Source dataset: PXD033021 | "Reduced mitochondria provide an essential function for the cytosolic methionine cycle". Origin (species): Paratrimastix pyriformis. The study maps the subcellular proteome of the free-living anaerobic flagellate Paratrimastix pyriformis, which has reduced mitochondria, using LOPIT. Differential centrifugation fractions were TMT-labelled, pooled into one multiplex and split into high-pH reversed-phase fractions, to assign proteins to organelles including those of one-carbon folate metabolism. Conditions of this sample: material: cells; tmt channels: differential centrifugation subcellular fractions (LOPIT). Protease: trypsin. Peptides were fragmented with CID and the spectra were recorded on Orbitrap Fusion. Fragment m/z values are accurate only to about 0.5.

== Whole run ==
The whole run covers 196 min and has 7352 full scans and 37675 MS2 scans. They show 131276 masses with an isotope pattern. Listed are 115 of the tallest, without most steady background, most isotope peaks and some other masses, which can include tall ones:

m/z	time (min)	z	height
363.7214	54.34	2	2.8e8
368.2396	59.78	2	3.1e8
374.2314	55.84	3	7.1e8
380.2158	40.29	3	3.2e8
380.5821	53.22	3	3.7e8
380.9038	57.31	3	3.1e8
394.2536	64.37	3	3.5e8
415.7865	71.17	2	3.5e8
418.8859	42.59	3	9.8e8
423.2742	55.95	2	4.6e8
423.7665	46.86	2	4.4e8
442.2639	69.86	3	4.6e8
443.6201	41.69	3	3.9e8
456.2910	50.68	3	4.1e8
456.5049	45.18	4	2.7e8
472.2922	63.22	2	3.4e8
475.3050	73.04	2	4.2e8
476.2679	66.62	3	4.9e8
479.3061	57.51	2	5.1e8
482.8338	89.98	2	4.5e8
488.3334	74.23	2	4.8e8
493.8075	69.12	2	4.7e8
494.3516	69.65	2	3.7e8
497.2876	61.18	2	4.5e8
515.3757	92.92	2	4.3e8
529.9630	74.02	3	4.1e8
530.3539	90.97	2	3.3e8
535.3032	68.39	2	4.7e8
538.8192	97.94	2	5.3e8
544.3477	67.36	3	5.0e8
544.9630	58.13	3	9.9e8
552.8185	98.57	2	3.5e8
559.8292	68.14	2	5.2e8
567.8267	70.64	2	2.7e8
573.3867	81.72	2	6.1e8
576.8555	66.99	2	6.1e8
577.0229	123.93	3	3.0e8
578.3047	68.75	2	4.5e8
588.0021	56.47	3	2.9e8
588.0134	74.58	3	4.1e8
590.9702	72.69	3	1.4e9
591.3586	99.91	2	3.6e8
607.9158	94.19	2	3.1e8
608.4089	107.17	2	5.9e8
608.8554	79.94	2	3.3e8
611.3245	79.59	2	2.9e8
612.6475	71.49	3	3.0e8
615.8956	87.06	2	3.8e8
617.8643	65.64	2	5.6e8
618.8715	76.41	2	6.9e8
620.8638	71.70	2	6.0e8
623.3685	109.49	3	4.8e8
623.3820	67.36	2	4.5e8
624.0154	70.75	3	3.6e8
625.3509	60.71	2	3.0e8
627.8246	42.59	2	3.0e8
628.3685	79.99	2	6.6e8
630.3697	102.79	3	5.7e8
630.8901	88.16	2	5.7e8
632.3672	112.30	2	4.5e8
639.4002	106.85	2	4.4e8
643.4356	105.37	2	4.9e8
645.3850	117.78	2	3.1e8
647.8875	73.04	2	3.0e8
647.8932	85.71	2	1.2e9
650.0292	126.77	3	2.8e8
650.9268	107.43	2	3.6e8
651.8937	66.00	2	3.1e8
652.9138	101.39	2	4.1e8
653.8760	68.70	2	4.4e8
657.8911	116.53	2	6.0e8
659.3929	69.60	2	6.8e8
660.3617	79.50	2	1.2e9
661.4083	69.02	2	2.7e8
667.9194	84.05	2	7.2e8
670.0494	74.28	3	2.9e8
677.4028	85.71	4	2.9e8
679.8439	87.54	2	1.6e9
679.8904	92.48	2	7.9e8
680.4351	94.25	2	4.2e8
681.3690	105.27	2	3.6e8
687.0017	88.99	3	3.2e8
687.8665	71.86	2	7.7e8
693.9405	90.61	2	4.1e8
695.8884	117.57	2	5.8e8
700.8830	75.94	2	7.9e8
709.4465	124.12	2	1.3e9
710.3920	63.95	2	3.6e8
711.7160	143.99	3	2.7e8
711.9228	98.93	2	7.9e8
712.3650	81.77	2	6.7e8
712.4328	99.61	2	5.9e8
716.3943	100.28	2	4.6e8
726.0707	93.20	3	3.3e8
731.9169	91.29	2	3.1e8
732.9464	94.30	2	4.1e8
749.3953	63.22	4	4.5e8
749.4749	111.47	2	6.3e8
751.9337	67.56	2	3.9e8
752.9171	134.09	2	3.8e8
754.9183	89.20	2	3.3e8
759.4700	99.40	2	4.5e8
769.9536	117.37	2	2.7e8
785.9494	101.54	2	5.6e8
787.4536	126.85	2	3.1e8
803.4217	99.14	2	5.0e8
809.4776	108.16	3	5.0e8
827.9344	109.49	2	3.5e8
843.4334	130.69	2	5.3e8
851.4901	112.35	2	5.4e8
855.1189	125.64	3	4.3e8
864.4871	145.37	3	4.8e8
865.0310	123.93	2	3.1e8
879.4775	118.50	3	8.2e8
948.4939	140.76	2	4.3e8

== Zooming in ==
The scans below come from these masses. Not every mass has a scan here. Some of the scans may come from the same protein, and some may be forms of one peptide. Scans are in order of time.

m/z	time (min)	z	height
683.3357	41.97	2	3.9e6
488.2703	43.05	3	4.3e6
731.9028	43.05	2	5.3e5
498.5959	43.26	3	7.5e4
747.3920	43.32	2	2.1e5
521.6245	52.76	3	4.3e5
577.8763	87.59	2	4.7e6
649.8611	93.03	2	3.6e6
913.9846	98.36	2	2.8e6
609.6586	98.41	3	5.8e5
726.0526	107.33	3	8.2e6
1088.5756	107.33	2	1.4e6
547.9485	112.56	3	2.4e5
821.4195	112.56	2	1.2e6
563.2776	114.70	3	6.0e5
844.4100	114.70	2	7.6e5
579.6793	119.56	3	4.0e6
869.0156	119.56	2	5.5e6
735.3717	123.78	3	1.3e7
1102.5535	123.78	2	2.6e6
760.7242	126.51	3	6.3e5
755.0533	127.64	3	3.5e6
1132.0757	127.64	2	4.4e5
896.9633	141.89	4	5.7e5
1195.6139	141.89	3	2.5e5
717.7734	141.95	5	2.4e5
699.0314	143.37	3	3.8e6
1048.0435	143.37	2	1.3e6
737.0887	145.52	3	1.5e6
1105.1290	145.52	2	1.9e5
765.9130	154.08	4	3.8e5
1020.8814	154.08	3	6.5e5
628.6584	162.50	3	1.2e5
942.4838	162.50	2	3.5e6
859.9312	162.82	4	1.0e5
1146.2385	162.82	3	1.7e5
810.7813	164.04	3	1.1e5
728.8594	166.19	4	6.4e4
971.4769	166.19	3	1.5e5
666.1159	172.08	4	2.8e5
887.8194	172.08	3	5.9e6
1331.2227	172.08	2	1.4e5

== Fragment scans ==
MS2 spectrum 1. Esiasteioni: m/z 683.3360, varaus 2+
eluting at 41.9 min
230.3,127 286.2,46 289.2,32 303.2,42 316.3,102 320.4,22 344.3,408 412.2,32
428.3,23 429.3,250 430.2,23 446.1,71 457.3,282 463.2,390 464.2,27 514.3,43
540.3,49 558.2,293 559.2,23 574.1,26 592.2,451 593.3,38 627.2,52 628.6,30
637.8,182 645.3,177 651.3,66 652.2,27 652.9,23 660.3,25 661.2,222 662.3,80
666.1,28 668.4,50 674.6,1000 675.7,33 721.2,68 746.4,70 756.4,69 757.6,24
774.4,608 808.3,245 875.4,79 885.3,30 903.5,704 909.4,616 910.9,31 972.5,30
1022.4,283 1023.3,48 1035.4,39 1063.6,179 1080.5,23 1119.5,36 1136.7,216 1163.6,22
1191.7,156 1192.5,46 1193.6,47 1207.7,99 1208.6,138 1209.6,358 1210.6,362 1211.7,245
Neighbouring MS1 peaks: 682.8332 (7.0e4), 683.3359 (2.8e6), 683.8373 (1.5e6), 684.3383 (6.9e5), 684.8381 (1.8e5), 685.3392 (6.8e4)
Fragment matches:
m/z 286.2: y2-NH3
m/z 303.2: y2
m/z 316.3: a1
m/z 344.3: b1
m/z 429.3: a2
m/z 457.3: b2
m/z 463.2: y3
m/z 464.2: y3 isotope
m/z 540.3: b3-H2O
m/z 558.2: b3
m/z 559.2: b3 isotope
m/z 574.1: y4-H2O
m/z 592.2: y4
m/z 593.3: y4 isotope
m/z 627.2: b4-H2O
m/z 645.3: b4
m/z 674.6: precursor-H2O 2+
m/z 721.2: y5
m/z 756.4: b5-H2O
m/z 757.6: b5-H2O isotope
m/z 774.4: b5
m/z 808.3: y6
m/z 903.5: b6
m/z 909.4: y7
m/z 1022.4: y8
m/z 1023.3: y8 isotope
m/z 1063.6: b7
m/z 1163.6: a8
m/z 1191.7: b8
m/z 1192.5: b8 isotope
Putative IDs:
1. [TMT6plex]-NITSEEC[Carbamidomethyl]QR (confidence 99%)

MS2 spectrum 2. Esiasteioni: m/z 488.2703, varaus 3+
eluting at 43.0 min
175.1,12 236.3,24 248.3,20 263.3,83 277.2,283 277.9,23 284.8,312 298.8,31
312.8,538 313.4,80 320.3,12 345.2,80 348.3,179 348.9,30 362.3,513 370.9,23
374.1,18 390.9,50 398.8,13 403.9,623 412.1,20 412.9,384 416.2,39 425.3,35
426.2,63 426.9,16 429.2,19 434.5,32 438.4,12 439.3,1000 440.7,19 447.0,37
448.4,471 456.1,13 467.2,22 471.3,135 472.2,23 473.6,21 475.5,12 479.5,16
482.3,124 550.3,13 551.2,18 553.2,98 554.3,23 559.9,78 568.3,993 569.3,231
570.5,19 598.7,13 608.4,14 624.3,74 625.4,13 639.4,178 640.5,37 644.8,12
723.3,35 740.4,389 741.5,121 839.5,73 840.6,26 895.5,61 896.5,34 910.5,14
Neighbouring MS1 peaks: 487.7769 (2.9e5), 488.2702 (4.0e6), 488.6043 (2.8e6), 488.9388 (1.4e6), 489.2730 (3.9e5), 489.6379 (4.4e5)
Fragment matches:
m/z 236.3: y5 2+
m/z 277.2: b3 2+
m/z 284.8: y6 2+
m/z 312.8: b4 2+
m/z 345.2: b1
m/z 362.3: b5 2+
m/z 370.9: y8 2+
m/z 403.9: b6-H2O 2+
m/z 412.9: b6 2+
m/z 416.2: b2
m/z 439.3: b7-H2O 2+
m/z 448.4: b7 2+
m/z 471.3: y5
m/z 472.2: y5 isotope
m/z 482.3: precursor-H2O 3+
m/z 553.2: b3
m/z 554.3: b3 isotope
m/z 559.9: y12 2+
m/z 568.3: y6
m/z 569.3: y6 isotope
m/z 624.3: b4
m/z 625.4: b4 isotope
m/z 639.4: y7
m/z 640.5: y7 isotope
m/z 723.3: b5
m/z 740.4: y8
m/z 741.5: y8 isotope
m/z 839.5: y9
m/z 840.6: y9 isotope
m/z 895.5: b7
m/z 896.5: b7 isotope
m/z 910.5: y10
Putative IDs:
1. [TMT6plex]-DAHAVTAPPGAAR (confidence 99%)

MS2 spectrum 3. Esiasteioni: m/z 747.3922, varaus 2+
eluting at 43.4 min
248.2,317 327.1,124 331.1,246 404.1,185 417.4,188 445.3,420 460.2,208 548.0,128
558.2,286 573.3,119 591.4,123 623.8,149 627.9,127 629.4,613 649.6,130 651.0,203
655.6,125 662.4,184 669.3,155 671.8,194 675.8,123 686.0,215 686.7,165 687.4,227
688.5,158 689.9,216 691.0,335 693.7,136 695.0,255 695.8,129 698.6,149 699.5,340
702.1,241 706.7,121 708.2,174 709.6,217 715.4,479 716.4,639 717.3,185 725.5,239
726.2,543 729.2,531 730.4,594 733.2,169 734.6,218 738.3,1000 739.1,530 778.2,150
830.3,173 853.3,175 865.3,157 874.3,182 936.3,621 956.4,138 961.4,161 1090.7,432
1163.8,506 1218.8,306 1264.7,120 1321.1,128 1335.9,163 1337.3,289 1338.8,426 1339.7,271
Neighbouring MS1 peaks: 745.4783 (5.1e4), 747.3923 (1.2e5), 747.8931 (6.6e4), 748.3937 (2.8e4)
Fragment matches:
m/z 331.1: b1
m/z 404.1: y3
m/z 417.4: a2
m/z 445.3: b2
m/z 558.2: b3
m/z 629.4: b4
m/z 698.6: b5-H2O
m/z 699.5: b5-NH3
m/z 716.4: b5
m/z 717.3: b5 isotope
m/z 738.3: precursor-H2O 2+
m/z 778.2: y7
m/z 865.3: y8
m/z 874.3: b7
m/z 936.3: y9
m/z 961.4: b8
m/z 1090.7: b9
m/z 1163.8: y11
m/z 1218.8: b10
Putative IDs:
1. [TMT6plex]-TNIASGTSEQTR (confidence 99%)

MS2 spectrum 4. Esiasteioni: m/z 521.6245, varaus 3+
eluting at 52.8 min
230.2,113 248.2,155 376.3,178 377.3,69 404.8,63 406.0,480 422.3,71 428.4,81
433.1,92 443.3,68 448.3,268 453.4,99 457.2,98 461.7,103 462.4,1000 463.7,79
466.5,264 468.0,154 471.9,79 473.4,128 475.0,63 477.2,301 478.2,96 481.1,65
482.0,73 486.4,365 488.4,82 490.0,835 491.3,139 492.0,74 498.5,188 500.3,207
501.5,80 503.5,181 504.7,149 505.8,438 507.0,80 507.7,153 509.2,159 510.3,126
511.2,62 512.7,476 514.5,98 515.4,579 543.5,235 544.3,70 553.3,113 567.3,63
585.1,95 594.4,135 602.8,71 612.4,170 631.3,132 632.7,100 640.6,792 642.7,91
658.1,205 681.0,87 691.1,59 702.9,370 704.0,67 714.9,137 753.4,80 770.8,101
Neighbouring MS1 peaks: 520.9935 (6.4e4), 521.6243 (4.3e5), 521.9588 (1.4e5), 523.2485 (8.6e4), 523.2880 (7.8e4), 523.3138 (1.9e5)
Fragment matches:
m/z 376.3: y1
m/z 406.0: b5 2+
m/z 462.4: b6 2+
m/z 477.2: y2
m/z 478.2: y2 isotope
m/z 505.8: y6 2+
m/z 553.3: b3
m/z 594.4: b8 2+
m/z 640.6: y3
m/z 753.4: y4
Putative IDs:
1. [TMT6plex]-HAN[Deamidated]QEIYTK[TMT6plex] (confidence 85%)
2. [TMT6plex]-HANQ[Deamidated]EIYTK[TMT6plex] (confidence 10%)

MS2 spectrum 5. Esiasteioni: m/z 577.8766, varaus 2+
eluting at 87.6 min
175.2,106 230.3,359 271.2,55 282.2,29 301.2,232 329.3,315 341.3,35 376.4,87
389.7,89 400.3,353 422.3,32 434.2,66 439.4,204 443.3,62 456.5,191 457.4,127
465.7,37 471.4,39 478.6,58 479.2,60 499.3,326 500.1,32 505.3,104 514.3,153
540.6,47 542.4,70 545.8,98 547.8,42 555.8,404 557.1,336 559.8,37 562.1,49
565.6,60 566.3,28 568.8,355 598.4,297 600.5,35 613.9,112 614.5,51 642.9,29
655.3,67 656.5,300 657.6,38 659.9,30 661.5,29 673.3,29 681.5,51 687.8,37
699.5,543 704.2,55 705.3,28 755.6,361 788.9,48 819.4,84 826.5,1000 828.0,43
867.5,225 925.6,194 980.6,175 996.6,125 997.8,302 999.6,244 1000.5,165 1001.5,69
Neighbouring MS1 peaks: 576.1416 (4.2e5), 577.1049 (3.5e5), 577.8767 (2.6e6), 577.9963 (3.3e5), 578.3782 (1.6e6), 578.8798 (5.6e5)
Fragment matches:
m/z 175.2: y1
m/z 271.2: y2-NH3
m/z 301.2: a1
m/z 329.3: b1
m/z 341.3: y3-H2O
m/z 400.3: b2
m/z 439.4: y4-NH3
m/z 456.5: y4
m/z 471.4: a3
m/z 499.3: b3
m/z 500.1: b3 isotope
m/z 568.8: precursor-H2O 2+
m/z 598.4: b4
m/z 656.5: y6
m/z 657.6: y6 isotope
m/z 681.5: b5-H2O
m/z 699.5: b5
m/z 755.6: y7
m/z 826.5: y8
m/z 867.5: b7
m/z 980.6: b8
Putative IDs:
1. [TMT6plex]-VAVVTPALR (confidence 99%)

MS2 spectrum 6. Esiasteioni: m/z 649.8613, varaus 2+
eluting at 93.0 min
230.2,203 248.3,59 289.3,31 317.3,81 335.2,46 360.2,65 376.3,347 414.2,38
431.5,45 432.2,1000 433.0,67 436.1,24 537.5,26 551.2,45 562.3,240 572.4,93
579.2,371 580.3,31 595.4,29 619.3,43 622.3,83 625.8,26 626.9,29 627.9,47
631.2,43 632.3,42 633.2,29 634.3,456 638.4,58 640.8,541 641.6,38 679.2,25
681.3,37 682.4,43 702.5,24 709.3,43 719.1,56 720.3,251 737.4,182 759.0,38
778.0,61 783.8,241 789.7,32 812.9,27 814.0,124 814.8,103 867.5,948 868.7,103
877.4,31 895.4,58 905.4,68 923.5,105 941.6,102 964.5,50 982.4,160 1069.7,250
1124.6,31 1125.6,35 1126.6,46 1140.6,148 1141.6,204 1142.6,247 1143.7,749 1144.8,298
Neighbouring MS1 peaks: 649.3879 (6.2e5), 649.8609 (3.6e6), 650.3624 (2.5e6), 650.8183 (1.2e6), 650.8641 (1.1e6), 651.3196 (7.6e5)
Fragment matches:
m/z 289.3: a1
m/z 317.3: b1
m/z 376.3: y1
m/z 414.2: b2-H2O
m/z 432.2: b2
m/z 433.0: b2 isotope
m/z 551.2: a3
m/z 562.3: y2
m/z 579.2: b3
m/z 580.3: b3 isotope
m/z 622.3: a4
m/z 640.8: precursor-H2O 2+
m/z 702.5: y4-H2O
m/z 720.3: y4
m/z 737.4: b5
m/z 867.5: y5
m/z 895.4: a6
m/z 905.4: b6-H2O
m/z 923.5: b6
m/z 964.5: y6-H2O
m/z 982.4: y6
Putative IDs:
1. [TMT6plex]-SDFASWK[TMT6plex] (confidence 98%)

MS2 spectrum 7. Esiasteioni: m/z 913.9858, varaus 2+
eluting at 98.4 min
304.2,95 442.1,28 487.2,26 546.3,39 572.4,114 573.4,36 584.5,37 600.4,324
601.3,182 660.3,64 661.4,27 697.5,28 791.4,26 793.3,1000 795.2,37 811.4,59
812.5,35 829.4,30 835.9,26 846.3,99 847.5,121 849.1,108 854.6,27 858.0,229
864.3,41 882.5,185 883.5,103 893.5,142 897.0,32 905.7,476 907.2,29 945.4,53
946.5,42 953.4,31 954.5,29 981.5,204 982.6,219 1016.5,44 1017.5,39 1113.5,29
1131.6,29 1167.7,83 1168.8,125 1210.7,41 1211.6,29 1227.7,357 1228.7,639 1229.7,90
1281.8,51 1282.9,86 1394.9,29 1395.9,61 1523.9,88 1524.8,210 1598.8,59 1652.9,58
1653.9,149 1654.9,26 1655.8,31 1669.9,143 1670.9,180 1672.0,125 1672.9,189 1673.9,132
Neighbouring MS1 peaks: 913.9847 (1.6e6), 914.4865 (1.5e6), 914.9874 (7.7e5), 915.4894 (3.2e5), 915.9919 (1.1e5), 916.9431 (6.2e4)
Fragment matches:
m/z 304.2: y2
m/z 546.3: y4
m/z 572.4: a3
m/z 600.4: b3
m/z 660.3: y5
m/z 661.4: y5 isotope
m/z 697.5: b4
m/z 793.3: y11 2+ or b5-H2O
m/z 811.4: b5
m/z 812.5: b5 isotope
m/z 829.4: y6-NH3
m/z 846.3: y6
m/z 854.6: a6
m/z 882.5: b6
m/z 883.5: b6 isotope
m/z 945.4: y7
m/z 981.5: b7
m/z 1016.5: y8
m/z 1113.5: y9-NH3
m/z 1167.7: b8
m/z 1210.7: y10-NH3
m/z 1211.6: y10-NH3 isotope
m/z 1227.7: y10
m/z 1281.8: b9
m/z 1394.9: b10
m/z 1523.9: b11
m/z 1652.9: b12
Putative IDs:
1. [Acetyl]-AEK[TMT6plex]PNAVWNLEER (confidence 99%)

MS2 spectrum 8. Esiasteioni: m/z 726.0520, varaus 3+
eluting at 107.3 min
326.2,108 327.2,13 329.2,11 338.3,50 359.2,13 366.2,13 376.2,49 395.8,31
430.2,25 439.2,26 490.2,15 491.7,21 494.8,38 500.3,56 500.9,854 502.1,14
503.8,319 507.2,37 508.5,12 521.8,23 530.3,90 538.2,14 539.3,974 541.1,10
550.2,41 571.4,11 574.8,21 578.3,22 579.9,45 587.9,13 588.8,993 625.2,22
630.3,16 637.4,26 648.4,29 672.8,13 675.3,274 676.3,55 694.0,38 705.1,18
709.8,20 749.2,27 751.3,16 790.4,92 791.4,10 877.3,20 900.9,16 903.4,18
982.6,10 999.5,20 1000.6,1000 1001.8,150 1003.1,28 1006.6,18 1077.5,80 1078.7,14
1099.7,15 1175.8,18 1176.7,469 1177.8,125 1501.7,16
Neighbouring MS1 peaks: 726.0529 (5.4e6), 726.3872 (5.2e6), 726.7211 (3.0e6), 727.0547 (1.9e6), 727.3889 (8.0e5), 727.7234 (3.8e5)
Fragment matches:
m/z 338.3: y4 2+
m/z 376.2: y1
m/z 395.8: y5 2+
m/z 439.2: b6 2+
m/z 500.9: y7 2+
m/z 503.8: b7 2+
m/z 507.2: y2
m/z 530.3: b8-H2O 2+
m/z 539.3: b8 2+
m/z 550.2: y8 2+
m/z 578.3: y3
m/z 579.9: b9-H2O 2+
m/z 588.8: b9 2+
m/z 637.4: b10 2+
m/z 648.4: b4
m/z 675.3: y4
m/z 676.3: y4 isotope
m/z 694.0: b11 2+
m/z 749.2: b5
m/z 790.4: y5
m/z 791.4: y5 isotope
m/z 1000.6: y7
m/z 1001.8: y7 isotope
m/z 1077.5: b8
m/z 1078.7: b8 isotope
m/z 1099.7: y8
m/z 1176.7: b9
m/z 1177.8: b9 isotope
m/z 1501.7: b12
Putative IDs:
1. [TMT6plex]-EMSATQEAVPLDPAMK[TMT6plex] (confidence 99%)

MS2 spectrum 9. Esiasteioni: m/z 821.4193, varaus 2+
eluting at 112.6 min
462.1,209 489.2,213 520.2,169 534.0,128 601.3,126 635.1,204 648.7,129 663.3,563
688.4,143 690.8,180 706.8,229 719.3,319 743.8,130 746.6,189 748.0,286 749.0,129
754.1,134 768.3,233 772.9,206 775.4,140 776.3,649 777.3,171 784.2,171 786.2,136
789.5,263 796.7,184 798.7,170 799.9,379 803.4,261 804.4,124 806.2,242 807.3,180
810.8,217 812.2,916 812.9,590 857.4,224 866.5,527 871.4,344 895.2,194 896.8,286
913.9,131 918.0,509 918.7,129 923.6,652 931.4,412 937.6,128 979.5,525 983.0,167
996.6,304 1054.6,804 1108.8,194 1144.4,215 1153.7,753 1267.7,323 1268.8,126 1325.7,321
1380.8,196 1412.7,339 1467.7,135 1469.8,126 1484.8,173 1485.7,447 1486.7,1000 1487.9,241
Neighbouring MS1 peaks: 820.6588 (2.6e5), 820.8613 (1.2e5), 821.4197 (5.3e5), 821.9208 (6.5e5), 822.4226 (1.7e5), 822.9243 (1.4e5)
Fragment matches:
m/z 489.2: y4
m/z 534.0: b3
m/z 663.3: b4
m/z 719.3: y6
m/z 776.3: b5
m/z 777.3: b5 isotope
m/z 812.2: precursor-H2O 2+
m/z 866.5: y7
m/z 923.6: b6
m/z 979.5: y8
m/z 1054.6: b7
m/z 1108.8: y9
m/z 1153.7: b8
m/z 1267.7: b9
m/z 1325.7: y11
m/z 1380.8: b10
m/z 1467.7: b11
Putative IDs:
1. [TMT6plex]-SGC[Carbamidomethyl]EIFMVNLSR (confidence 99%)

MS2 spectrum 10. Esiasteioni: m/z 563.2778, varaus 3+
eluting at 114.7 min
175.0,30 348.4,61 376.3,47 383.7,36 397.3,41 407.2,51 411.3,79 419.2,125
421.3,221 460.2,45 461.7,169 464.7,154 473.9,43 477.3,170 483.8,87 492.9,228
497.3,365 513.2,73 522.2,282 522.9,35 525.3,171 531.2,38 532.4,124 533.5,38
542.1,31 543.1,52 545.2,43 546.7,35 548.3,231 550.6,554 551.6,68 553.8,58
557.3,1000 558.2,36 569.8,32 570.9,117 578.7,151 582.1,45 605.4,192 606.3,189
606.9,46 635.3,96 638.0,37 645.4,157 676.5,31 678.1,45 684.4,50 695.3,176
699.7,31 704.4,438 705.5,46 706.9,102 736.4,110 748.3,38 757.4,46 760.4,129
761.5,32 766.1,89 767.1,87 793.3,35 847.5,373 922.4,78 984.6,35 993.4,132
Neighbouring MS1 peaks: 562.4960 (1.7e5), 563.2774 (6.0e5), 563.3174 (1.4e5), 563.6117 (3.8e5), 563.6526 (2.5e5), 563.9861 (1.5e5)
Fragment matches:
m/z 348.4: y6 2+
m/z 383.7: y7 2+
m/z 460.2: y4-NH3
m/z 461.7: b6 2+
m/z 477.3: y4
m/z 497.3: b7 2+
m/z 548.3: y5
m/z 557.3: precursor-H2O 3+
m/z 570.9: b8 2+
m/z 605.4: b3
m/z 695.3: y6
m/z 706.9: b11 2+
m/z 736.4: b4
m/z 757.4: b12 2+
m/z 793.3: b5
m/z 922.4: b6
m/z 993.4: b7
Putative IDs:
1. [TMT6plex]-MIMMGEAFANSTR (confidence 99%)

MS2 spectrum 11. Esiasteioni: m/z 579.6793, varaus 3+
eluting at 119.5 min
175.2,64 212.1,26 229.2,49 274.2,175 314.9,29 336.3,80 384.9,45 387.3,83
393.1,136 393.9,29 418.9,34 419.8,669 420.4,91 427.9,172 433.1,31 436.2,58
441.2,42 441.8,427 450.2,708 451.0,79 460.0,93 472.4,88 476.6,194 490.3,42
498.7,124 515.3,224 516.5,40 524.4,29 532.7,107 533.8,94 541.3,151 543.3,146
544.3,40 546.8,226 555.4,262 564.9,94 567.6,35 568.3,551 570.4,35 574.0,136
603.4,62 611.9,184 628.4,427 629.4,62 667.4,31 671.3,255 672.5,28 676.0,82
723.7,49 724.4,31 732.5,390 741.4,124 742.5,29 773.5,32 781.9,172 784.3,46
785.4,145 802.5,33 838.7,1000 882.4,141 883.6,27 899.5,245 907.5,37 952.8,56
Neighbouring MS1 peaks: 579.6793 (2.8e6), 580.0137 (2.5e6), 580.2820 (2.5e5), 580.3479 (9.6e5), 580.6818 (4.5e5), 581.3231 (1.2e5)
Fragment matches:
m/z 175.2: y1
m/z 274.2: y2
m/z 314.9: y5 2+
m/z 336.3: b4 2+
m/z 387.3: y3
m/z 419.8: y7 2+
m/z 441.2: b6-H2O 2+
m/z 450.2: b6 2+
m/z 472.4: b2
m/z 498.7: b7 2+
m/z 515.3: y4
m/z 516.5: y4 isotope
m/z 543.3: b3
m/z 544.3: b3 isotope
m/z 555.4: b8 2+
m/z 574.0: precursor-H2O 3+
m/z 611.9: b9 2+
m/z 628.4: y5
m/z 629.4: y5 isotope
m/z 671.3: b4
m/z 672.5: b4 isotope
m/z 676.0: b10 2+
m/z 732.5: b11 2+
m/z 741.4: y6
m/z 742.5: y6 isotope
m/z 781.9: b12 2+
m/z 785.4: b5
m/z 838.7: y7
m/z 882.4: b6-NH3
m/z 883.6: b6-NH3 isotope
m/z 899.5: b6
Putative IDs:
1. [TMT6plex]-EIAQNNPIIQLVR (confidence 99%)

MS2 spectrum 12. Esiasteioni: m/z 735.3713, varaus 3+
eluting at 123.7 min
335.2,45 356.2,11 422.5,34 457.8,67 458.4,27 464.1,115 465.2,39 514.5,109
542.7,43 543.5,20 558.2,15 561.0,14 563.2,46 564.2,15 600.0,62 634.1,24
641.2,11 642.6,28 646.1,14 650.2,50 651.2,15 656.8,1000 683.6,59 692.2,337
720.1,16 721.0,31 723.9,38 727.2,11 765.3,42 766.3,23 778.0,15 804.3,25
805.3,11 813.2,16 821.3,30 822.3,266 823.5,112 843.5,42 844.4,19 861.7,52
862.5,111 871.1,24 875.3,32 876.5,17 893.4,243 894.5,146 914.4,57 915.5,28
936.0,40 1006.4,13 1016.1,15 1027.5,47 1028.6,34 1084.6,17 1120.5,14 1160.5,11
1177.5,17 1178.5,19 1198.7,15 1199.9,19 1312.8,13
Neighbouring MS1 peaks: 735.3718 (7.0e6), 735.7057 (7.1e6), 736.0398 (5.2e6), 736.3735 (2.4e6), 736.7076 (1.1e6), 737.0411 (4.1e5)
Fragment matches:
m/z 335.2: y2
m/z 464.1: y3
m/z 465.2: y3 isotope
m/z 514.5: b7 2+
m/z 563.2: y4
m/z 564.2: y4 isotope
m/z 600.0: b9 2+
m/z 650.2: y5
m/z 651.2: y5 isotope
m/z 656.8: b10 2+
m/z 692.2: b11 2+
m/z 765.3: y6
m/z 766.3: y6 isotope
m/z 804.3: y7-H2O
m/z 805.3: y7-H2O isotope
m/z 822.3: y7
m/z 843.5: b5
m/z 844.4: b5 isotope
m/z 871.1: b15 2+
m/z 875.3: y8-H2O
m/z 876.5: y8-H2O isotope
m/z 893.4: y8
m/z 894.5: y8 isotope
m/z 914.4: b6
m/z 915.5: b6 isotope
m/z 1006.4: y9
m/z 1027.5: b7
m/z 1028.6: b7 isotope
m/z 1120.5: y10
m/z 1177.5: y11
Putative IDs:
1. [TMT6plex]-EQAVWALGNIAGDSVEC[Carbamidomethyl]R (confidence 99%)

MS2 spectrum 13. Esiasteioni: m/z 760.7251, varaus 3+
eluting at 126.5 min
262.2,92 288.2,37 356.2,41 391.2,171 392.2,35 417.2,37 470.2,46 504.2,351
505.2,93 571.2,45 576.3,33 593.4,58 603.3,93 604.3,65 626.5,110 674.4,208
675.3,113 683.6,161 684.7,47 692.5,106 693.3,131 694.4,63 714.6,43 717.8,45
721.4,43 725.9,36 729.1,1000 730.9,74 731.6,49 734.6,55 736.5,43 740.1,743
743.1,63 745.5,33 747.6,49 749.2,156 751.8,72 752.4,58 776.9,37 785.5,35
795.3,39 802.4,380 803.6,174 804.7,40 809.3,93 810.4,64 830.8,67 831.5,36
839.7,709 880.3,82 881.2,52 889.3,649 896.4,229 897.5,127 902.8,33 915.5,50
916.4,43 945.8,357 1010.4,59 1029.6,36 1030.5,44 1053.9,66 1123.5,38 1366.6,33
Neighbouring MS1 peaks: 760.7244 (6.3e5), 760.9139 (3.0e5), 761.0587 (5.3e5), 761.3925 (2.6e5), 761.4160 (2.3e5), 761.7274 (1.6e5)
Fragment matches:
m/z 262.2: y2
m/z 391.2: y3
m/z 392.2: y3 isotope
m/z 504.2: y4
m/z 505.2: y4 isotope
m/z 593.4: b3
m/z 603.3: y5
m/z 626.5: b9 2+
m/z 674.4: y6
m/z 675.3: y6 isotope
m/z 683.6: b10 2+
m/z 693.3: y12 2+
m/z 730.9: b11-H2O 2+
m/z 736.5: y13 2+
m/z 740.1: b11 2+
m/z 802.4: y7
m/z 809.3: b5
m/z 839.7: b13 2+
m/z 880.3: b14-H2O 2+ or b14-NH3 2+
m/z 889.3: b14 2+
m/z 896.4: b6
m/z 915.5: y8
m/z 945.8: b15 2+
m/z 1029.6: y9
Putative IDs:
1. [TMT6plex]-SYLTDSPEENIQAVIESR (confidence 99%)

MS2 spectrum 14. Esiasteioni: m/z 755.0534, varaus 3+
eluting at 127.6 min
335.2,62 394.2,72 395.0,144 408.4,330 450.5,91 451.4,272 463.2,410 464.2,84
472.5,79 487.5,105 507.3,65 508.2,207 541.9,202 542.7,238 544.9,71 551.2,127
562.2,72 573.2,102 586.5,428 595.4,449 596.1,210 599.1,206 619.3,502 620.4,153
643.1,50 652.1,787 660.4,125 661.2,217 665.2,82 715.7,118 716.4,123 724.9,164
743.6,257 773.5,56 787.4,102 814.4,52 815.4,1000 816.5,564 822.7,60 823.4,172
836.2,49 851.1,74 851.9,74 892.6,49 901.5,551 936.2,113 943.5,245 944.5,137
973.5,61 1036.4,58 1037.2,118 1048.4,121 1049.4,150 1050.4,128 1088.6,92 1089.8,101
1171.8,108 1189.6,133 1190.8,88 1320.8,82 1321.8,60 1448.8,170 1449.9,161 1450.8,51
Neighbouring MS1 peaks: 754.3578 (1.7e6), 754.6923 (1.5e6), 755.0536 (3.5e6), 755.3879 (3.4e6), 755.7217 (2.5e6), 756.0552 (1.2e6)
Fragment matches:
m/z 335.2: y2
m/z 408.4: y7 2+
m/z 463.2: y3
m/z 464.2: y3 isotope
m/z 472.5: y8 2+
m/z 544.9: b8 2+
m/z 562.2: y4
m/z 586.5: b9-H2O 2+
m/z 595.4: b9 2+
m/z 619.3: y5
m/z 620.4: y5 isotope
m/z 652.1: b10-H2O 2+
m/z 661.2: b10 2+
m/z 724.9: b11 2+
m/z 773.5: b12 2+
m/z 815.4: y7
m/z 816.5: y7 isotope
m/z 823.4: b13 2+
m/z 901.5: b15 2+
m/z 943.5: y8
m/z 944.5: y8 isotope
m/z 973.5: b7
m/z 1088.6: b8
m/z 1189.6: b9
m/z 1190.8: b9 isotope
m/z 1320.8: b10
m/z 1321.8: b10 isotope
m/z 1448.8: b11
m/z 1449.9: b11 isotope
Putative IDs:
1. [TMT6plex]-VLMTLDADTMQPVGVQC[Carbamidomethyl]R (confidence 99%)

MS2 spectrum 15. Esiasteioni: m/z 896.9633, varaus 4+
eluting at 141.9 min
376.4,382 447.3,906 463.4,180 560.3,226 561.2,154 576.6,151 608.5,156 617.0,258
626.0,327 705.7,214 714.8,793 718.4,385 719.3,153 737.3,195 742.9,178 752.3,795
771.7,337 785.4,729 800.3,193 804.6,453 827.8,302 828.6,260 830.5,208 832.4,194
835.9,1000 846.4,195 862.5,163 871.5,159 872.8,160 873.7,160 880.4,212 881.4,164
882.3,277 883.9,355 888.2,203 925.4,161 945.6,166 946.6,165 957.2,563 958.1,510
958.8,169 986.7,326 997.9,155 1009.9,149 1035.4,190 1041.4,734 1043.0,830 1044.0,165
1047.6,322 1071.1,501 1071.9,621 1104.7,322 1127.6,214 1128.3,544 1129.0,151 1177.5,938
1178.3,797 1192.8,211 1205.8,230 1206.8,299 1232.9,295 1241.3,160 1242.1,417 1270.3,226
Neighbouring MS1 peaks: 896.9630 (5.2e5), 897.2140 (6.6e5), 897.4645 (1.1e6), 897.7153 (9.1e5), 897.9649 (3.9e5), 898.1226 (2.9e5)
Fragment matches:
m/z 376.4: y1
m/z 447.3: y2
m/z 463.4: b6 2+
m/z 560.3: y3
m/z 576.6: b8 2+
m/z 617.0: y11 2+ or b9-H2O 2+
m/z 626.0: b9 2+
m/z 705.7: b10 2+
m/z 718.4: y5
m/z 719.3: y5 isotope
m/z 771.7: b11 2+
m/z 832.4: y6
m/z 925.4: b6
m/z 1047.6: y8
m/z 1071.1: b18 2+
m/z 1104.7: y9
m/z 1127.6: b19 2+
m/z 1177.5: b20 2+
m/z 1205.8: b21 2+
m/z 1241.3: b22 2+
Putative IDs:
1. [TMT6plex]-LSHDQDPEVC[Carbamidomethyl]MGALMGLGLVGAGTNNGTIAK[TMT6plex] (confidence 99%)

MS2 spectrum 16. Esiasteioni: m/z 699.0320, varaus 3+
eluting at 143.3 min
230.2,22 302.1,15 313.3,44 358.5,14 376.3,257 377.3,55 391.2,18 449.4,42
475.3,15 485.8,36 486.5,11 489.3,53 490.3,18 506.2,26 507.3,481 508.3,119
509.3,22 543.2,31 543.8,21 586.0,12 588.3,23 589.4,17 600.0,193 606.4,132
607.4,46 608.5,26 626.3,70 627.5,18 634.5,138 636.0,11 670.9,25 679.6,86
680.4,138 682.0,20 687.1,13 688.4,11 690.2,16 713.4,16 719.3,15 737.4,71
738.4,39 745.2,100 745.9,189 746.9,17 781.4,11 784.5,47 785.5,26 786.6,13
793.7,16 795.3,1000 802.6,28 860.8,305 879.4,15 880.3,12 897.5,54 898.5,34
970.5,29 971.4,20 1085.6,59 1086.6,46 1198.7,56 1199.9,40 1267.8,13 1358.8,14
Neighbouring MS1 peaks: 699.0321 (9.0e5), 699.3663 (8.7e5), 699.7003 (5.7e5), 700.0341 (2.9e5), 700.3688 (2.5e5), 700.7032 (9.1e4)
Fragment matches:
m/z 376.3: y1
m/z 377.3: y1 isotope
m/z 449.4: y5 2+
m/z 485.8: b7 2+
m/z 489.3: y2-H2O
m/z 490.3: y2-H2O isotope
m/z 507.3: y2
m/z 508.3: y2 isotope
m/z 588.3: y3-H2O
m/z 600.0: b9 2+
m/z 606.4: y3
m/z 607.4: y3 isotope
m/z 626.3: b4
m/z 627.5: b4 isotope
m/z 670.9: b10-H2O 2+
m/z 679.6: b10 2+
m/z 737.4: y4
m/z 738.4: y4 isotope
m/z 745.2: b11 2+
m/z 784.5: b6
m/z 785.5: b6 isotope
m/z 795.3: b12 2+
m/z 860.8: b13 2+
m/z 897.5: y5
m/z 898.5: y5 isotope
m/z 970.5: b7
m/z 971.4: b7 isotope
m/z 1085.6: b8
m/z 1086.6: b8 isotope
m/z 1198.7: b9
m/z 1199.9: b9 isotope
Putative IDs:
1. [TMT6plex]-EGPISAWDIC[Carbamidomethyl]MVMK[TMT6plex] (confidence 99%)

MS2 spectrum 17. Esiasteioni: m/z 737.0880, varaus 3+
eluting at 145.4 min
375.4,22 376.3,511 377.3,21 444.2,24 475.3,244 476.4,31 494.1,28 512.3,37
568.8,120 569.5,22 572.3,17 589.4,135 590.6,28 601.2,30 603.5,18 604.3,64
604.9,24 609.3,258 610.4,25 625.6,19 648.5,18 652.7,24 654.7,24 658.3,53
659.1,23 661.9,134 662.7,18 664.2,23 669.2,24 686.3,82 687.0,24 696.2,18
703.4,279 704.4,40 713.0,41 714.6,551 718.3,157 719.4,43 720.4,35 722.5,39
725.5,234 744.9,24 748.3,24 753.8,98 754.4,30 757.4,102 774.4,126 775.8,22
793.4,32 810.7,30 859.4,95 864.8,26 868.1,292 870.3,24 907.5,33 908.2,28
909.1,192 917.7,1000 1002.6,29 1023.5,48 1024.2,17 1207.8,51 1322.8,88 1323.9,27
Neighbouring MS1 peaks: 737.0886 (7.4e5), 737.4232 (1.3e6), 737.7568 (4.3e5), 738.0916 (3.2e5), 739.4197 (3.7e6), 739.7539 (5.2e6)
Fragment matches:
m/z 376.3: y1
m/z 377.3: y1 isotope
m/z 475.3: y2
m/z 476.4: y2 isotope
m/z 568.8: b8 2+
m/z 589.4: y3
m/z 601.2: b3
m/z 661.9: b10 2+
m/z 686.3: y4-NH3 or a4
m/z 703.4: y4
m/z 704.4: y4 isotope
m/z 714.6: b4
m/z 718.3: b11 2+
m/z 753.8: b12 2+
m/z 757.4: y5-NH3
m/z 774.4: y5
m/z 793.4: b5-H2O
m/z 859.4: b14-H2O 2+ or b14-NH3 2+
m/z 868.1: b14 2+
m/z 917.7: b15 2+
m/z 1002.6: y7
m/z 1023.5: b7
m/z 1207.8: b9
m/z 1322.8: b10
m/z 1323.9: b10 isotope
Putative IDs:
1. [TMT6plex]-LEELPPDLADLANNVK[TMT6plex] (confidence 99%)

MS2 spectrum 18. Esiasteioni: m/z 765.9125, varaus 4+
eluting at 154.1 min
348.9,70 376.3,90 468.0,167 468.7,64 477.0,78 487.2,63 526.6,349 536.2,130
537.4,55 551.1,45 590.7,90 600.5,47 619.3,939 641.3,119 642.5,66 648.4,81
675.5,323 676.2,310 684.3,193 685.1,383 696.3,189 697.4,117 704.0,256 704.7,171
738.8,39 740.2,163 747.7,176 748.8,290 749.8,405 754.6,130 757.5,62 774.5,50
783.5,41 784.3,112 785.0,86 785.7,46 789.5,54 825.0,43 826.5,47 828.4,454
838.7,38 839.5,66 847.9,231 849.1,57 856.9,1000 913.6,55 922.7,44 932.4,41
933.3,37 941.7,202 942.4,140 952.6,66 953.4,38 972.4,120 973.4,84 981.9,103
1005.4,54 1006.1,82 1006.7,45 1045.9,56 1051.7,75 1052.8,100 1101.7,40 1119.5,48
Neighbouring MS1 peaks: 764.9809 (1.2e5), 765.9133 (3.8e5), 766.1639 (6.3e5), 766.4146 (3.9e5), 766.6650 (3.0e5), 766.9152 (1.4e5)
Fragment matches:
m/z 376.3: y1
m/z 536.2: y2
m/z 537.4: y2 isotope
m/z 641.3: b4
m/z 675.5: b11 2+
m/z 684.3: y9 2+
m/z 696.3: y3
m/z 704.0: b12 2+
m/z 747.7: b13 2+
m/z 748.8: y10 2+
m/z 784.3: y11 2+
m/z 839.5: b6
m/z 941.7: y15 2+
m/z 952.6: b7
m/z 953.4: b7 isotope
m/z 972.4: y5
m/z 973.4: y5 isotope
m/z 1005.4: y16 2+
m/z 1051.7: b8
Putative IDs:
1. [TMT6plex]-LANLPTLVQGLGSAEPAVQFEC[Carbamidomethyl]C[Carbamidomethyl]K[TMT6plex] (confidence 99%)

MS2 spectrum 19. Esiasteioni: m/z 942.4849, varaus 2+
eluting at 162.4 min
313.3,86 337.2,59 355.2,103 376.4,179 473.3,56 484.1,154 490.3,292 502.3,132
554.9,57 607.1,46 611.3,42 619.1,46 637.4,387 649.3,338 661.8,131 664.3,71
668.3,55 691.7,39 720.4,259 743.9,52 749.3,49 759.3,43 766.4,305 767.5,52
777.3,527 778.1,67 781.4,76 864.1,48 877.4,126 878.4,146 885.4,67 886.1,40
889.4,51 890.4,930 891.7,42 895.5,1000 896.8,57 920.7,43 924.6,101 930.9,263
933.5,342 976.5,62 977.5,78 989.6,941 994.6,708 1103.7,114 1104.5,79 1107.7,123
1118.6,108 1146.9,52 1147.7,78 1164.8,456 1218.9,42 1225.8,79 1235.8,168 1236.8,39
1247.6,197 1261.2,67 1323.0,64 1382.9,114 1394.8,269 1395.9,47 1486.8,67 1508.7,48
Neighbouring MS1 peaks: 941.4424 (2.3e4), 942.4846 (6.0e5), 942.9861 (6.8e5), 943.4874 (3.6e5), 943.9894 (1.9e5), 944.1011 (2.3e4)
Fragment matches:
m/z 355.2: b4-H2O
m/z 376.4: y1
m/z 473.3: y2-NH3
m/z 484.1: b5-H2O
m/z 490.3: y2
m/z 502.3: b5
m/z 637.4: y3
m/z 649.3: b6
m/z 720.4: b7
m/z 759.3: b8-H2O
m/z 766.4: y4
m/z 767.5: y4 isotope
m/z 777.3: b8
m/z 778.1: b8 isotope
m/z 877.4: y5-H2O or y14-H2O 2+
m/z 878.4: y5-NH3
m/z 886.1: y14 2+
m/z 890.4: b9
m/z 895.5: y5
m/z 933.5: precursor-H2O 2+
m/z 976.5: y6-H2O
m/z 977.5: y6-NH3
m/z 989.6: b10
m/z 994.6: y6
m/z 1107.7: y7
m/z 1118.6: b11
m/z 1147.7: y8-NH3
m/z 1164.8: y8
m/z 1235.8: y9
m/z 1236.8: y9 isotope
m/z 1247.6: b12
m/z 1382.9: y10
m/z 1394.8: b13
m/z 1395.9: b13 isotope
m/z 1508.7: b14
Putative IDs:
1. [Acetyl]-AASTEFAGLVEEFNK[TMT6plex] (confidence 99%)

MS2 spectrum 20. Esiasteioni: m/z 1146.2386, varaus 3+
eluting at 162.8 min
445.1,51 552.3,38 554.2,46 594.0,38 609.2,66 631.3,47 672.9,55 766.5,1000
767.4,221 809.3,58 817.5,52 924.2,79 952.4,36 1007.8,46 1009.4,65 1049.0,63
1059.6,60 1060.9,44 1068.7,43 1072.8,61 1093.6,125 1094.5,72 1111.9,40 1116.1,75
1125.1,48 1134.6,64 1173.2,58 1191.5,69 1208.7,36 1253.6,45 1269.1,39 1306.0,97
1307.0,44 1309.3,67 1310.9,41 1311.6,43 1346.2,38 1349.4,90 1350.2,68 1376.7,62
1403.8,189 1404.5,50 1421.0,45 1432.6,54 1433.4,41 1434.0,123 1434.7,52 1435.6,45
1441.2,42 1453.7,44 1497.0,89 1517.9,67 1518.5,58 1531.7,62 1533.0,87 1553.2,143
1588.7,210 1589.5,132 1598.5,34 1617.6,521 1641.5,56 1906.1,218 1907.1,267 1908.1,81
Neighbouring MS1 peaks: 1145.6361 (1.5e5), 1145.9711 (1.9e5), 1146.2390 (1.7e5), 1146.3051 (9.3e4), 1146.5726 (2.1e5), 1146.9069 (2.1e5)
Fragment matches:
m/z 445.1: y4
m/z 631.3: y6
m/z 766.5: b12 2+
m/z 817.5: y8
m/z 924.2: b15 2+
m/z 952.4: b16 2+
m/z 1093.6: y10
m/z 1094.5: y10 isotope
m/z 1191.5: y11-NH3
m/z 1208.7: y11
m/z 1310.9: b22 2+
m/z 1346.2: b23 2+
m/z 1403.8: b24 2+
m/z 1497.0: b26 2+
m/z 1531.7: b12
m/z 1906.1: y18
m/z 1907.1: y18 isotope
Putative IDs:
1. [TMT6plex]-GALSC[Carbamidomethyl]NIRDEADPAFGLLVDYLADADNGVR (confidence 90%)

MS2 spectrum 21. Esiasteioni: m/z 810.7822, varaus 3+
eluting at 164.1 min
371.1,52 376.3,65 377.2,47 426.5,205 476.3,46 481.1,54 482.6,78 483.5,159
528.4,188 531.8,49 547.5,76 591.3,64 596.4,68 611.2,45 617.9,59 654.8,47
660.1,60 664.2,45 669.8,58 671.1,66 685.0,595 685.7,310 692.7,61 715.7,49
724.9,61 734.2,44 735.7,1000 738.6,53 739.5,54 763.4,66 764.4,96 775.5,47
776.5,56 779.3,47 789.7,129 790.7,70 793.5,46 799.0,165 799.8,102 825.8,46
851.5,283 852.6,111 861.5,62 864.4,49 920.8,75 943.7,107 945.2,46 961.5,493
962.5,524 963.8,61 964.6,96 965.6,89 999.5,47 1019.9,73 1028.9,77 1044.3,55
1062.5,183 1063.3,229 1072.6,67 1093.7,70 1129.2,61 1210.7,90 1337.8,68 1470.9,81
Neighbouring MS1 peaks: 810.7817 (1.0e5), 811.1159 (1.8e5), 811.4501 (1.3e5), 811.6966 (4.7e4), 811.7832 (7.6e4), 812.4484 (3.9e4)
Fragment matches:
m/z 426.5: b6 2+
m/z 476.3: y4
m/z 528.4: b3
m/z 531.8: y10 2+
m/z 591.3: y5
m/z 685.0: b10 2+
m/z 724.9: y13-H2O 2+
m/z 735.7: b11 2+
m/z 763.4: y7
m/z 851.5: b6
m/z 852.6: b6 isotope
m/z 864.4: y8
m/z 920.8: b15 2+
m/z 961.5: y9
m/z 964.6: b7
m/z 1062.5: y10
m/z 1063.3: b18-H2O 2+
m/z 1093.7: b8
Putative IDs:
1. [TMT6plex]-NALPLILEQFTPTATDGMIR (confidence 99%)

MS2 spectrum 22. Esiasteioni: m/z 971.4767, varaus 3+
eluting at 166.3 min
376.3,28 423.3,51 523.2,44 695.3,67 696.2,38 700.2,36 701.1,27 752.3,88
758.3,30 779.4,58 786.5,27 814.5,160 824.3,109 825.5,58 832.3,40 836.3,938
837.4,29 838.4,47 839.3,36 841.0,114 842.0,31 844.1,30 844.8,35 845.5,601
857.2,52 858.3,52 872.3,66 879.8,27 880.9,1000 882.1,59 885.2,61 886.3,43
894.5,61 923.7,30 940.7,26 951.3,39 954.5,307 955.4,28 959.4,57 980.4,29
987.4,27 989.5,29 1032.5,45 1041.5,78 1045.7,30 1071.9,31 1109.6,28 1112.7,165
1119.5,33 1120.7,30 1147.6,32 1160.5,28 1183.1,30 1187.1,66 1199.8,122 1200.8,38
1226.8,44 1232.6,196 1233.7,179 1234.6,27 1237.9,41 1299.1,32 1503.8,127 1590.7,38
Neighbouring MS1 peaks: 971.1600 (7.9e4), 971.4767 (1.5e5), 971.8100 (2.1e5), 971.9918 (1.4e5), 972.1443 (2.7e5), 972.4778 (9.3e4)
Fragment matches:
m/z 376.3: y1
m/z 523.2: y2
m/z 695.3: y4
m/z 696.2: y4 isotope
m/z 824.3: y5
m/z 825.5: y5 isotope
m/z 838.4: b12 2+
m/z 841.0: y14 2+
m/z 980.4: y7
m/z 1119.5: b7
m/z 1232.6: b8
m/z 1233.7: b8 isotope
Putative IDs:
1. [TMT6plex]-FFGFEMMLPMNTGAEGVETAM[Oxidation]K[TMT6plex] (confidence 90%)

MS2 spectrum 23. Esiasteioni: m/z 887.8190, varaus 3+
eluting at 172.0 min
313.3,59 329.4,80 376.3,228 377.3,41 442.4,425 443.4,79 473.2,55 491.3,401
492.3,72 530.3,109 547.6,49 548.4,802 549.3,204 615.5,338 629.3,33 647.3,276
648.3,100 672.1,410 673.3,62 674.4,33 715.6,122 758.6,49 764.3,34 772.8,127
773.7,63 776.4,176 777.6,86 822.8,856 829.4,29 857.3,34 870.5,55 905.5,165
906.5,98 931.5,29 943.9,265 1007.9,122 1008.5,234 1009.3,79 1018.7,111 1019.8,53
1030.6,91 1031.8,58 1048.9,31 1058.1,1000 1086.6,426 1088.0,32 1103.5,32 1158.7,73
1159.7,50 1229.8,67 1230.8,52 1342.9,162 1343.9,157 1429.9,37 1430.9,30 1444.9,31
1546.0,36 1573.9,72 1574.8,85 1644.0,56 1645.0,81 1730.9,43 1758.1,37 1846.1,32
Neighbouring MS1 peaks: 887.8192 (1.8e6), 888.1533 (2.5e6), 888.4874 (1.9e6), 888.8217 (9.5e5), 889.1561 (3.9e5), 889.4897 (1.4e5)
Fragment matches:
m/z 329.4: b1
m/z 376.3: y1
m/z 377.3: y1 isotope
m/z 442.4: b2
m/z 443.4: b2 isotope
m/z 473.2: y2-H2O
m/z 491.3: y2
m/z 492.3: y2 isotope
m/z 530.3: y3-H2O
m/z 548.4: y3
m/z 549.3: y3 isotope
m/z 615.5: b9 2+
m/z 629.3: y4-H2O
m/z 647.3: y4
m/z 648.3: y4 isotope
m/z 672.1: b10 2+
m/z 715.6: b11 2+
m/z 772.8: b12 2+
m/z 776.4: y5
m/z 777.6: y5 isotope
m/z 822.8: b13 2+
m/z 905.5: y6
m/z 906.5: y6 isotope
m/z 931.5: b6
m/z 943.9: b15 2+
m/z 1008.5: b16 2+
m/z 1018.7: y7
m/z 1019.8: y7 isotope
m/z 1030.6: b7
m/z 1031.8: b7 isotope
m/z 1158.7: b8
m/z 1159.7: b8 isotope
m/z 1229.8: b9
m/z 1230.8: b9 isotope
m/z 1342.9: b10
m/z 1343.9: b10 isotope
m/z 1429.9: b11
m/z 1430.9: b11 isotope
m/z 1644.0: b13
m/z 1730.9: y14
m/z 1846.1: y15
Putative IDs:
1. [TMT6plex]-VIPYNDVQALSDVLEEVGDK[TMT6plex] (confidence 99%)

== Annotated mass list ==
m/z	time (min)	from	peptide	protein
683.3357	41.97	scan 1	[TMT6plex]-NITSEEC[Carbamidomethyl]QR	Ornithine aminotransferase (A0ABQ8URU6)
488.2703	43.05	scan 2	[TMT6plex]-DAHAVTAPPGAAR	26S proteasome non-ATPase regulatory subunit 2 (A0ABQ8UAF9)
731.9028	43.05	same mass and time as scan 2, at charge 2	[TMT6plex]-DAHAVTAPPGAAR	26S proteasome non-ATPase regulatory subunit 2 (A0ABQ8UAF9)
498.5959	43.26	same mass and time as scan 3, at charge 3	[TMT6plex]-TNIASGTSEQTR	Importin subunit alpha (A0ABQ8UV00)
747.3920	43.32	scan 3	[TMT6plex]-TNIASGTSEQTR	Importin subunit alpha (A0ABQ8UV00)
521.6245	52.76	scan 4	[TMT6plex]-HAN[Deamidated]QEIYTK[TMT6plex] (site uncertain)	Importin subunit alpha (A0ABQ8UV00)
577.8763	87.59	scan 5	[TMT6plex]-VAVVTPALR	Importin subunit alpha (A0ABQ8UV00)
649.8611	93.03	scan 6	[TMT6plex]-SDFASWK[TMT6plex]	Translation initiation factor eIF2B subunit alpha (A0ABQ8USM2)
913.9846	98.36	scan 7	[Acetyl]-AEK[TMT6plex]PNAVWNLEER	Importin subunit alpha (A0ABQ8UV00)
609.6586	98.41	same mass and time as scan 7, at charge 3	[Acetyl]-AEK[TMT6plex]PNAVWNLEER	Importin subunit alpha (A0ABQ8UV00)
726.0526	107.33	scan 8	[TMT6plex]-EMSATQEAVPLDPAMK[TMT6plex]	Importin subunit alpha (A0ABQ8UV00)
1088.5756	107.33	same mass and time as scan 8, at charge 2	[TMT6plex]-EMSATQEAVPLDPAMK[TMT6plex]	Importin subunit alpha (A0ABQ8UV00)
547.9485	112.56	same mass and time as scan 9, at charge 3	[TMT6plex]-SGC[Carbamidomethyl]EIFMVNLSR	Translation initiation factor eIF2B subunit alpha (A0ABQ8USM2)
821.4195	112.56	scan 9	[TMT6plex]-SGC[Carbamidomethyl]EIFMVNLSR	Translation initiation factor eIF2B subunit alpha (A0ABQ8USM2)
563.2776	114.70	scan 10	[TMT6plex]-MIMMGEAFANSTR	Translation initiation factor eIF2B subunit alpha (A0ABQ8USM2)
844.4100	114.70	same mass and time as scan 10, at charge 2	[TMT6plex]-MIMMGEAFANSTR	Translation initiation factor eIF2B subunit alpha (A0ABQ8USM2)
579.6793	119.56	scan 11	[TMT6plex]-EIAQNNPIIQLVR	Ornithine aminotransferase (A0ABQ8URU6)
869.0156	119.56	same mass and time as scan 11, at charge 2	[TMT6plex]-EIAQNNPIIQLVR	Ornithine aminotransferase (A0ABQ8URU6)
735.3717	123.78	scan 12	[TMT6plex]-EQAVWALGNIAGDSVEC[Carbamidomethyl]R	Importin subunit alpha (A0ABQ8UV00)
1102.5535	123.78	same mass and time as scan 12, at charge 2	[TMT6plex]-EQAVWALGNIAGDSVEC[Carbamidomethyl]R	Importin subunit alpha (A0ABQ8UV00)
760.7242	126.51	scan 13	[TMT6plex]-SYLTDSPEENIQAVIESR	Importin subunit alpha (A0ABQ8UV00)
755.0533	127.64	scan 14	[TMT6plex]-VLMTLDADTMQPVGVQC[Carbamidomethyl]R	26S proteasome non-ATPase regulatory subunit 2 (A0ABQ8UAF9)
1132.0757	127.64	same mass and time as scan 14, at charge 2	[TMT6plex]-VLMTLDADTMQPVGVQC[Carbamidomethyl]R	26S proteasome non-ATPase regulatory subunit 2 (A0ABQ8UAF9)
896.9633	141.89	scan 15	[TMT6plex]-LSHDQDPEVC[Carbamidomethyl]MGALMGLGLVGAGTNNGTIAK[TMT6plex]	26S proteasome non-ATPase regulatory subunit 2 (A0ABQ8UAF9)
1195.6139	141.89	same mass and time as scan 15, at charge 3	[TMT6plex]-LSHDQDPEVC[Carbamidomethyl]MGALMGLGLVGAGTNNGTIAK[TMT6plex]	26S proteasome non-ATPase regulatory subunit 2 (A0ABQ8UAF9)
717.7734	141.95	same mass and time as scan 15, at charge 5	[TMT6plex]-LSHDQDPEVC[Carbamidomethyl]MGALMGLGLVGAGTNNGTIAK[TMT6plex]	26S proteasome non-ATPase regulatory subunit 2 (A0ABQ8UAF9)
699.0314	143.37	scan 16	[TMT6plex]-EGPISAWDIC[Carbamidomethyl]MVMK[TMT6plex]	Ornithine aminotransferase (A0ABQ8URU6)
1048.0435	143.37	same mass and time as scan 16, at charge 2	[TMT6plex]-EGPISAWDIC[Carbamidomethyl]MVMK[TMT6plex]	Ornithine aminotransferase (A0ABQ8URU6)
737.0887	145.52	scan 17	[TMT6plex]-LEELPPDLADLANNVK[TMT6plex]	26S proteasome non-ATPase regulatory subunit 2 (A0ABQ8UAF9)
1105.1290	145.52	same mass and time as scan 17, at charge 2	[TMT6plex]-LEELPPDLADLANNVK[TMT6plex]	26S proteasome non-ATPase regulatory subunit 2 (A0ABQ8UAF9)
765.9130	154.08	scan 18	[TMT6plex]-LANLPTLVQGLGSAEPAVQFEC[Carbamidomethyl]C[Carbamidomethyl]K[TMT6plex]	Importin subunit alpha (A0ABQ8UV00)
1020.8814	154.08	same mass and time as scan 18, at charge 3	[TMT6plex]-LANLPTLVQGLGSAEPAVQFEC[Carbamidomethyl]C[Carbamidomethyl]K[TMT6plex]	Importin subunit alpha (A0ABQ8UV00)
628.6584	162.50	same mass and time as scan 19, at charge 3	[Acetyl]-AASTEFAGLVEEFNK[TMT6plex]	Translation initiation factor eIF2B subunit alpha (A0ABQ8USM2)
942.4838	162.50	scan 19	[Acetyl]-AASTEFAGLVEEFNK[TMT6plex]	Translation initiation factor eIF2B subunit alpha (A0ABQ8USM2)
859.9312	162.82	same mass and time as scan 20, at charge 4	[TMT6plex]-GALSC[Carbamidomethyl]NIRDEADPAFGLLVDYLADADNGVR	26S proteasome non-ATPase regulatory subunit 2 (A0ABQ8UAF9)
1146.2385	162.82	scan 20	[TMT6plex]-GALSC[Carbamidomethyl]NIRDEADPAFGLLVDYLADADNGVR	26S proteasome non-ATPase regulatory subunit 2 (A0ABQ8UAF9)
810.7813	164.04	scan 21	[TMT6plex]-NALPLILEQFTPTATDGMIR	Importin subunit alpha (A0ABQ8UV00)
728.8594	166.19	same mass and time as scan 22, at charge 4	[TMT6plex]-FFGFEMMLPMNTGAEGVETAM[Oxidation]K[TMT6plex]	Ornithine aminotransferase (A0ABQ8URU6)
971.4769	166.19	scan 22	[TMT6plex]-FFGFEMMLPMNTGAEGVETAM[Oxidation]K[TMT6plex]	Ornithine aminotransferase (A0ABQ8URU6)
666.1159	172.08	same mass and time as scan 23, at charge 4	[TMT6plex]-VIPYNDVQALSDVLEEVGDK[TMT6plex]	Ornithine aminotransferase (A0ABQ8URU6)
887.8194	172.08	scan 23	[TMT6plex]-VIPYNDVQALSDVLEEVGDK[TMT6plex]	Ornithine aminotransferase (A0ABQ8URU6)
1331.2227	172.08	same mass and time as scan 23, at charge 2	[TMT6plex]-VIPYNDVQALSDVLEEVGDK[TMT6plex]	Ornithine aminotransferase (A0ABQ8URU6)

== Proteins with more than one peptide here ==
- Scans 1, 11, 16, 22 and 23: 5 peptides of Ornithine aminotransferase (PAPYR_2291, A0ABQ8URU6). These scans cover residues 18-26, 111-132, 187-206, 345-357 and 369-382 of its 435 residues.
- Scans 2, 14, 15, 17 and 20: 5 peptides of 26S proteasome non-ATPase regulatory subunit 2 (PAPYR_8540, A0ABQ8UAF9). These scans cover residues 100-115, 147-159, 243-272, 475-505 and 591-608 of its 916 residues.
- Scans 3, 4, 5, 7, 8, 12, 13, 18 and 21: 9 peptides of Importin subunit alpha (PAPYR_148, A0ABQ8UV00). These scans cover residues 2-14, 57-72, 75-98, 145-156, 180-197, 204-223, 269-286, 300-308 and 475-483 of its 590 residues.
- Scans 6, 9, 10 and 19: 4 peptides of Translation initiation factor eIF2B subunit alpha (PAPYR_1308, A0ABQ8USM2). These scans cover residues 2-16, 71-82, 88-94 and 97-109 of its 316 residues.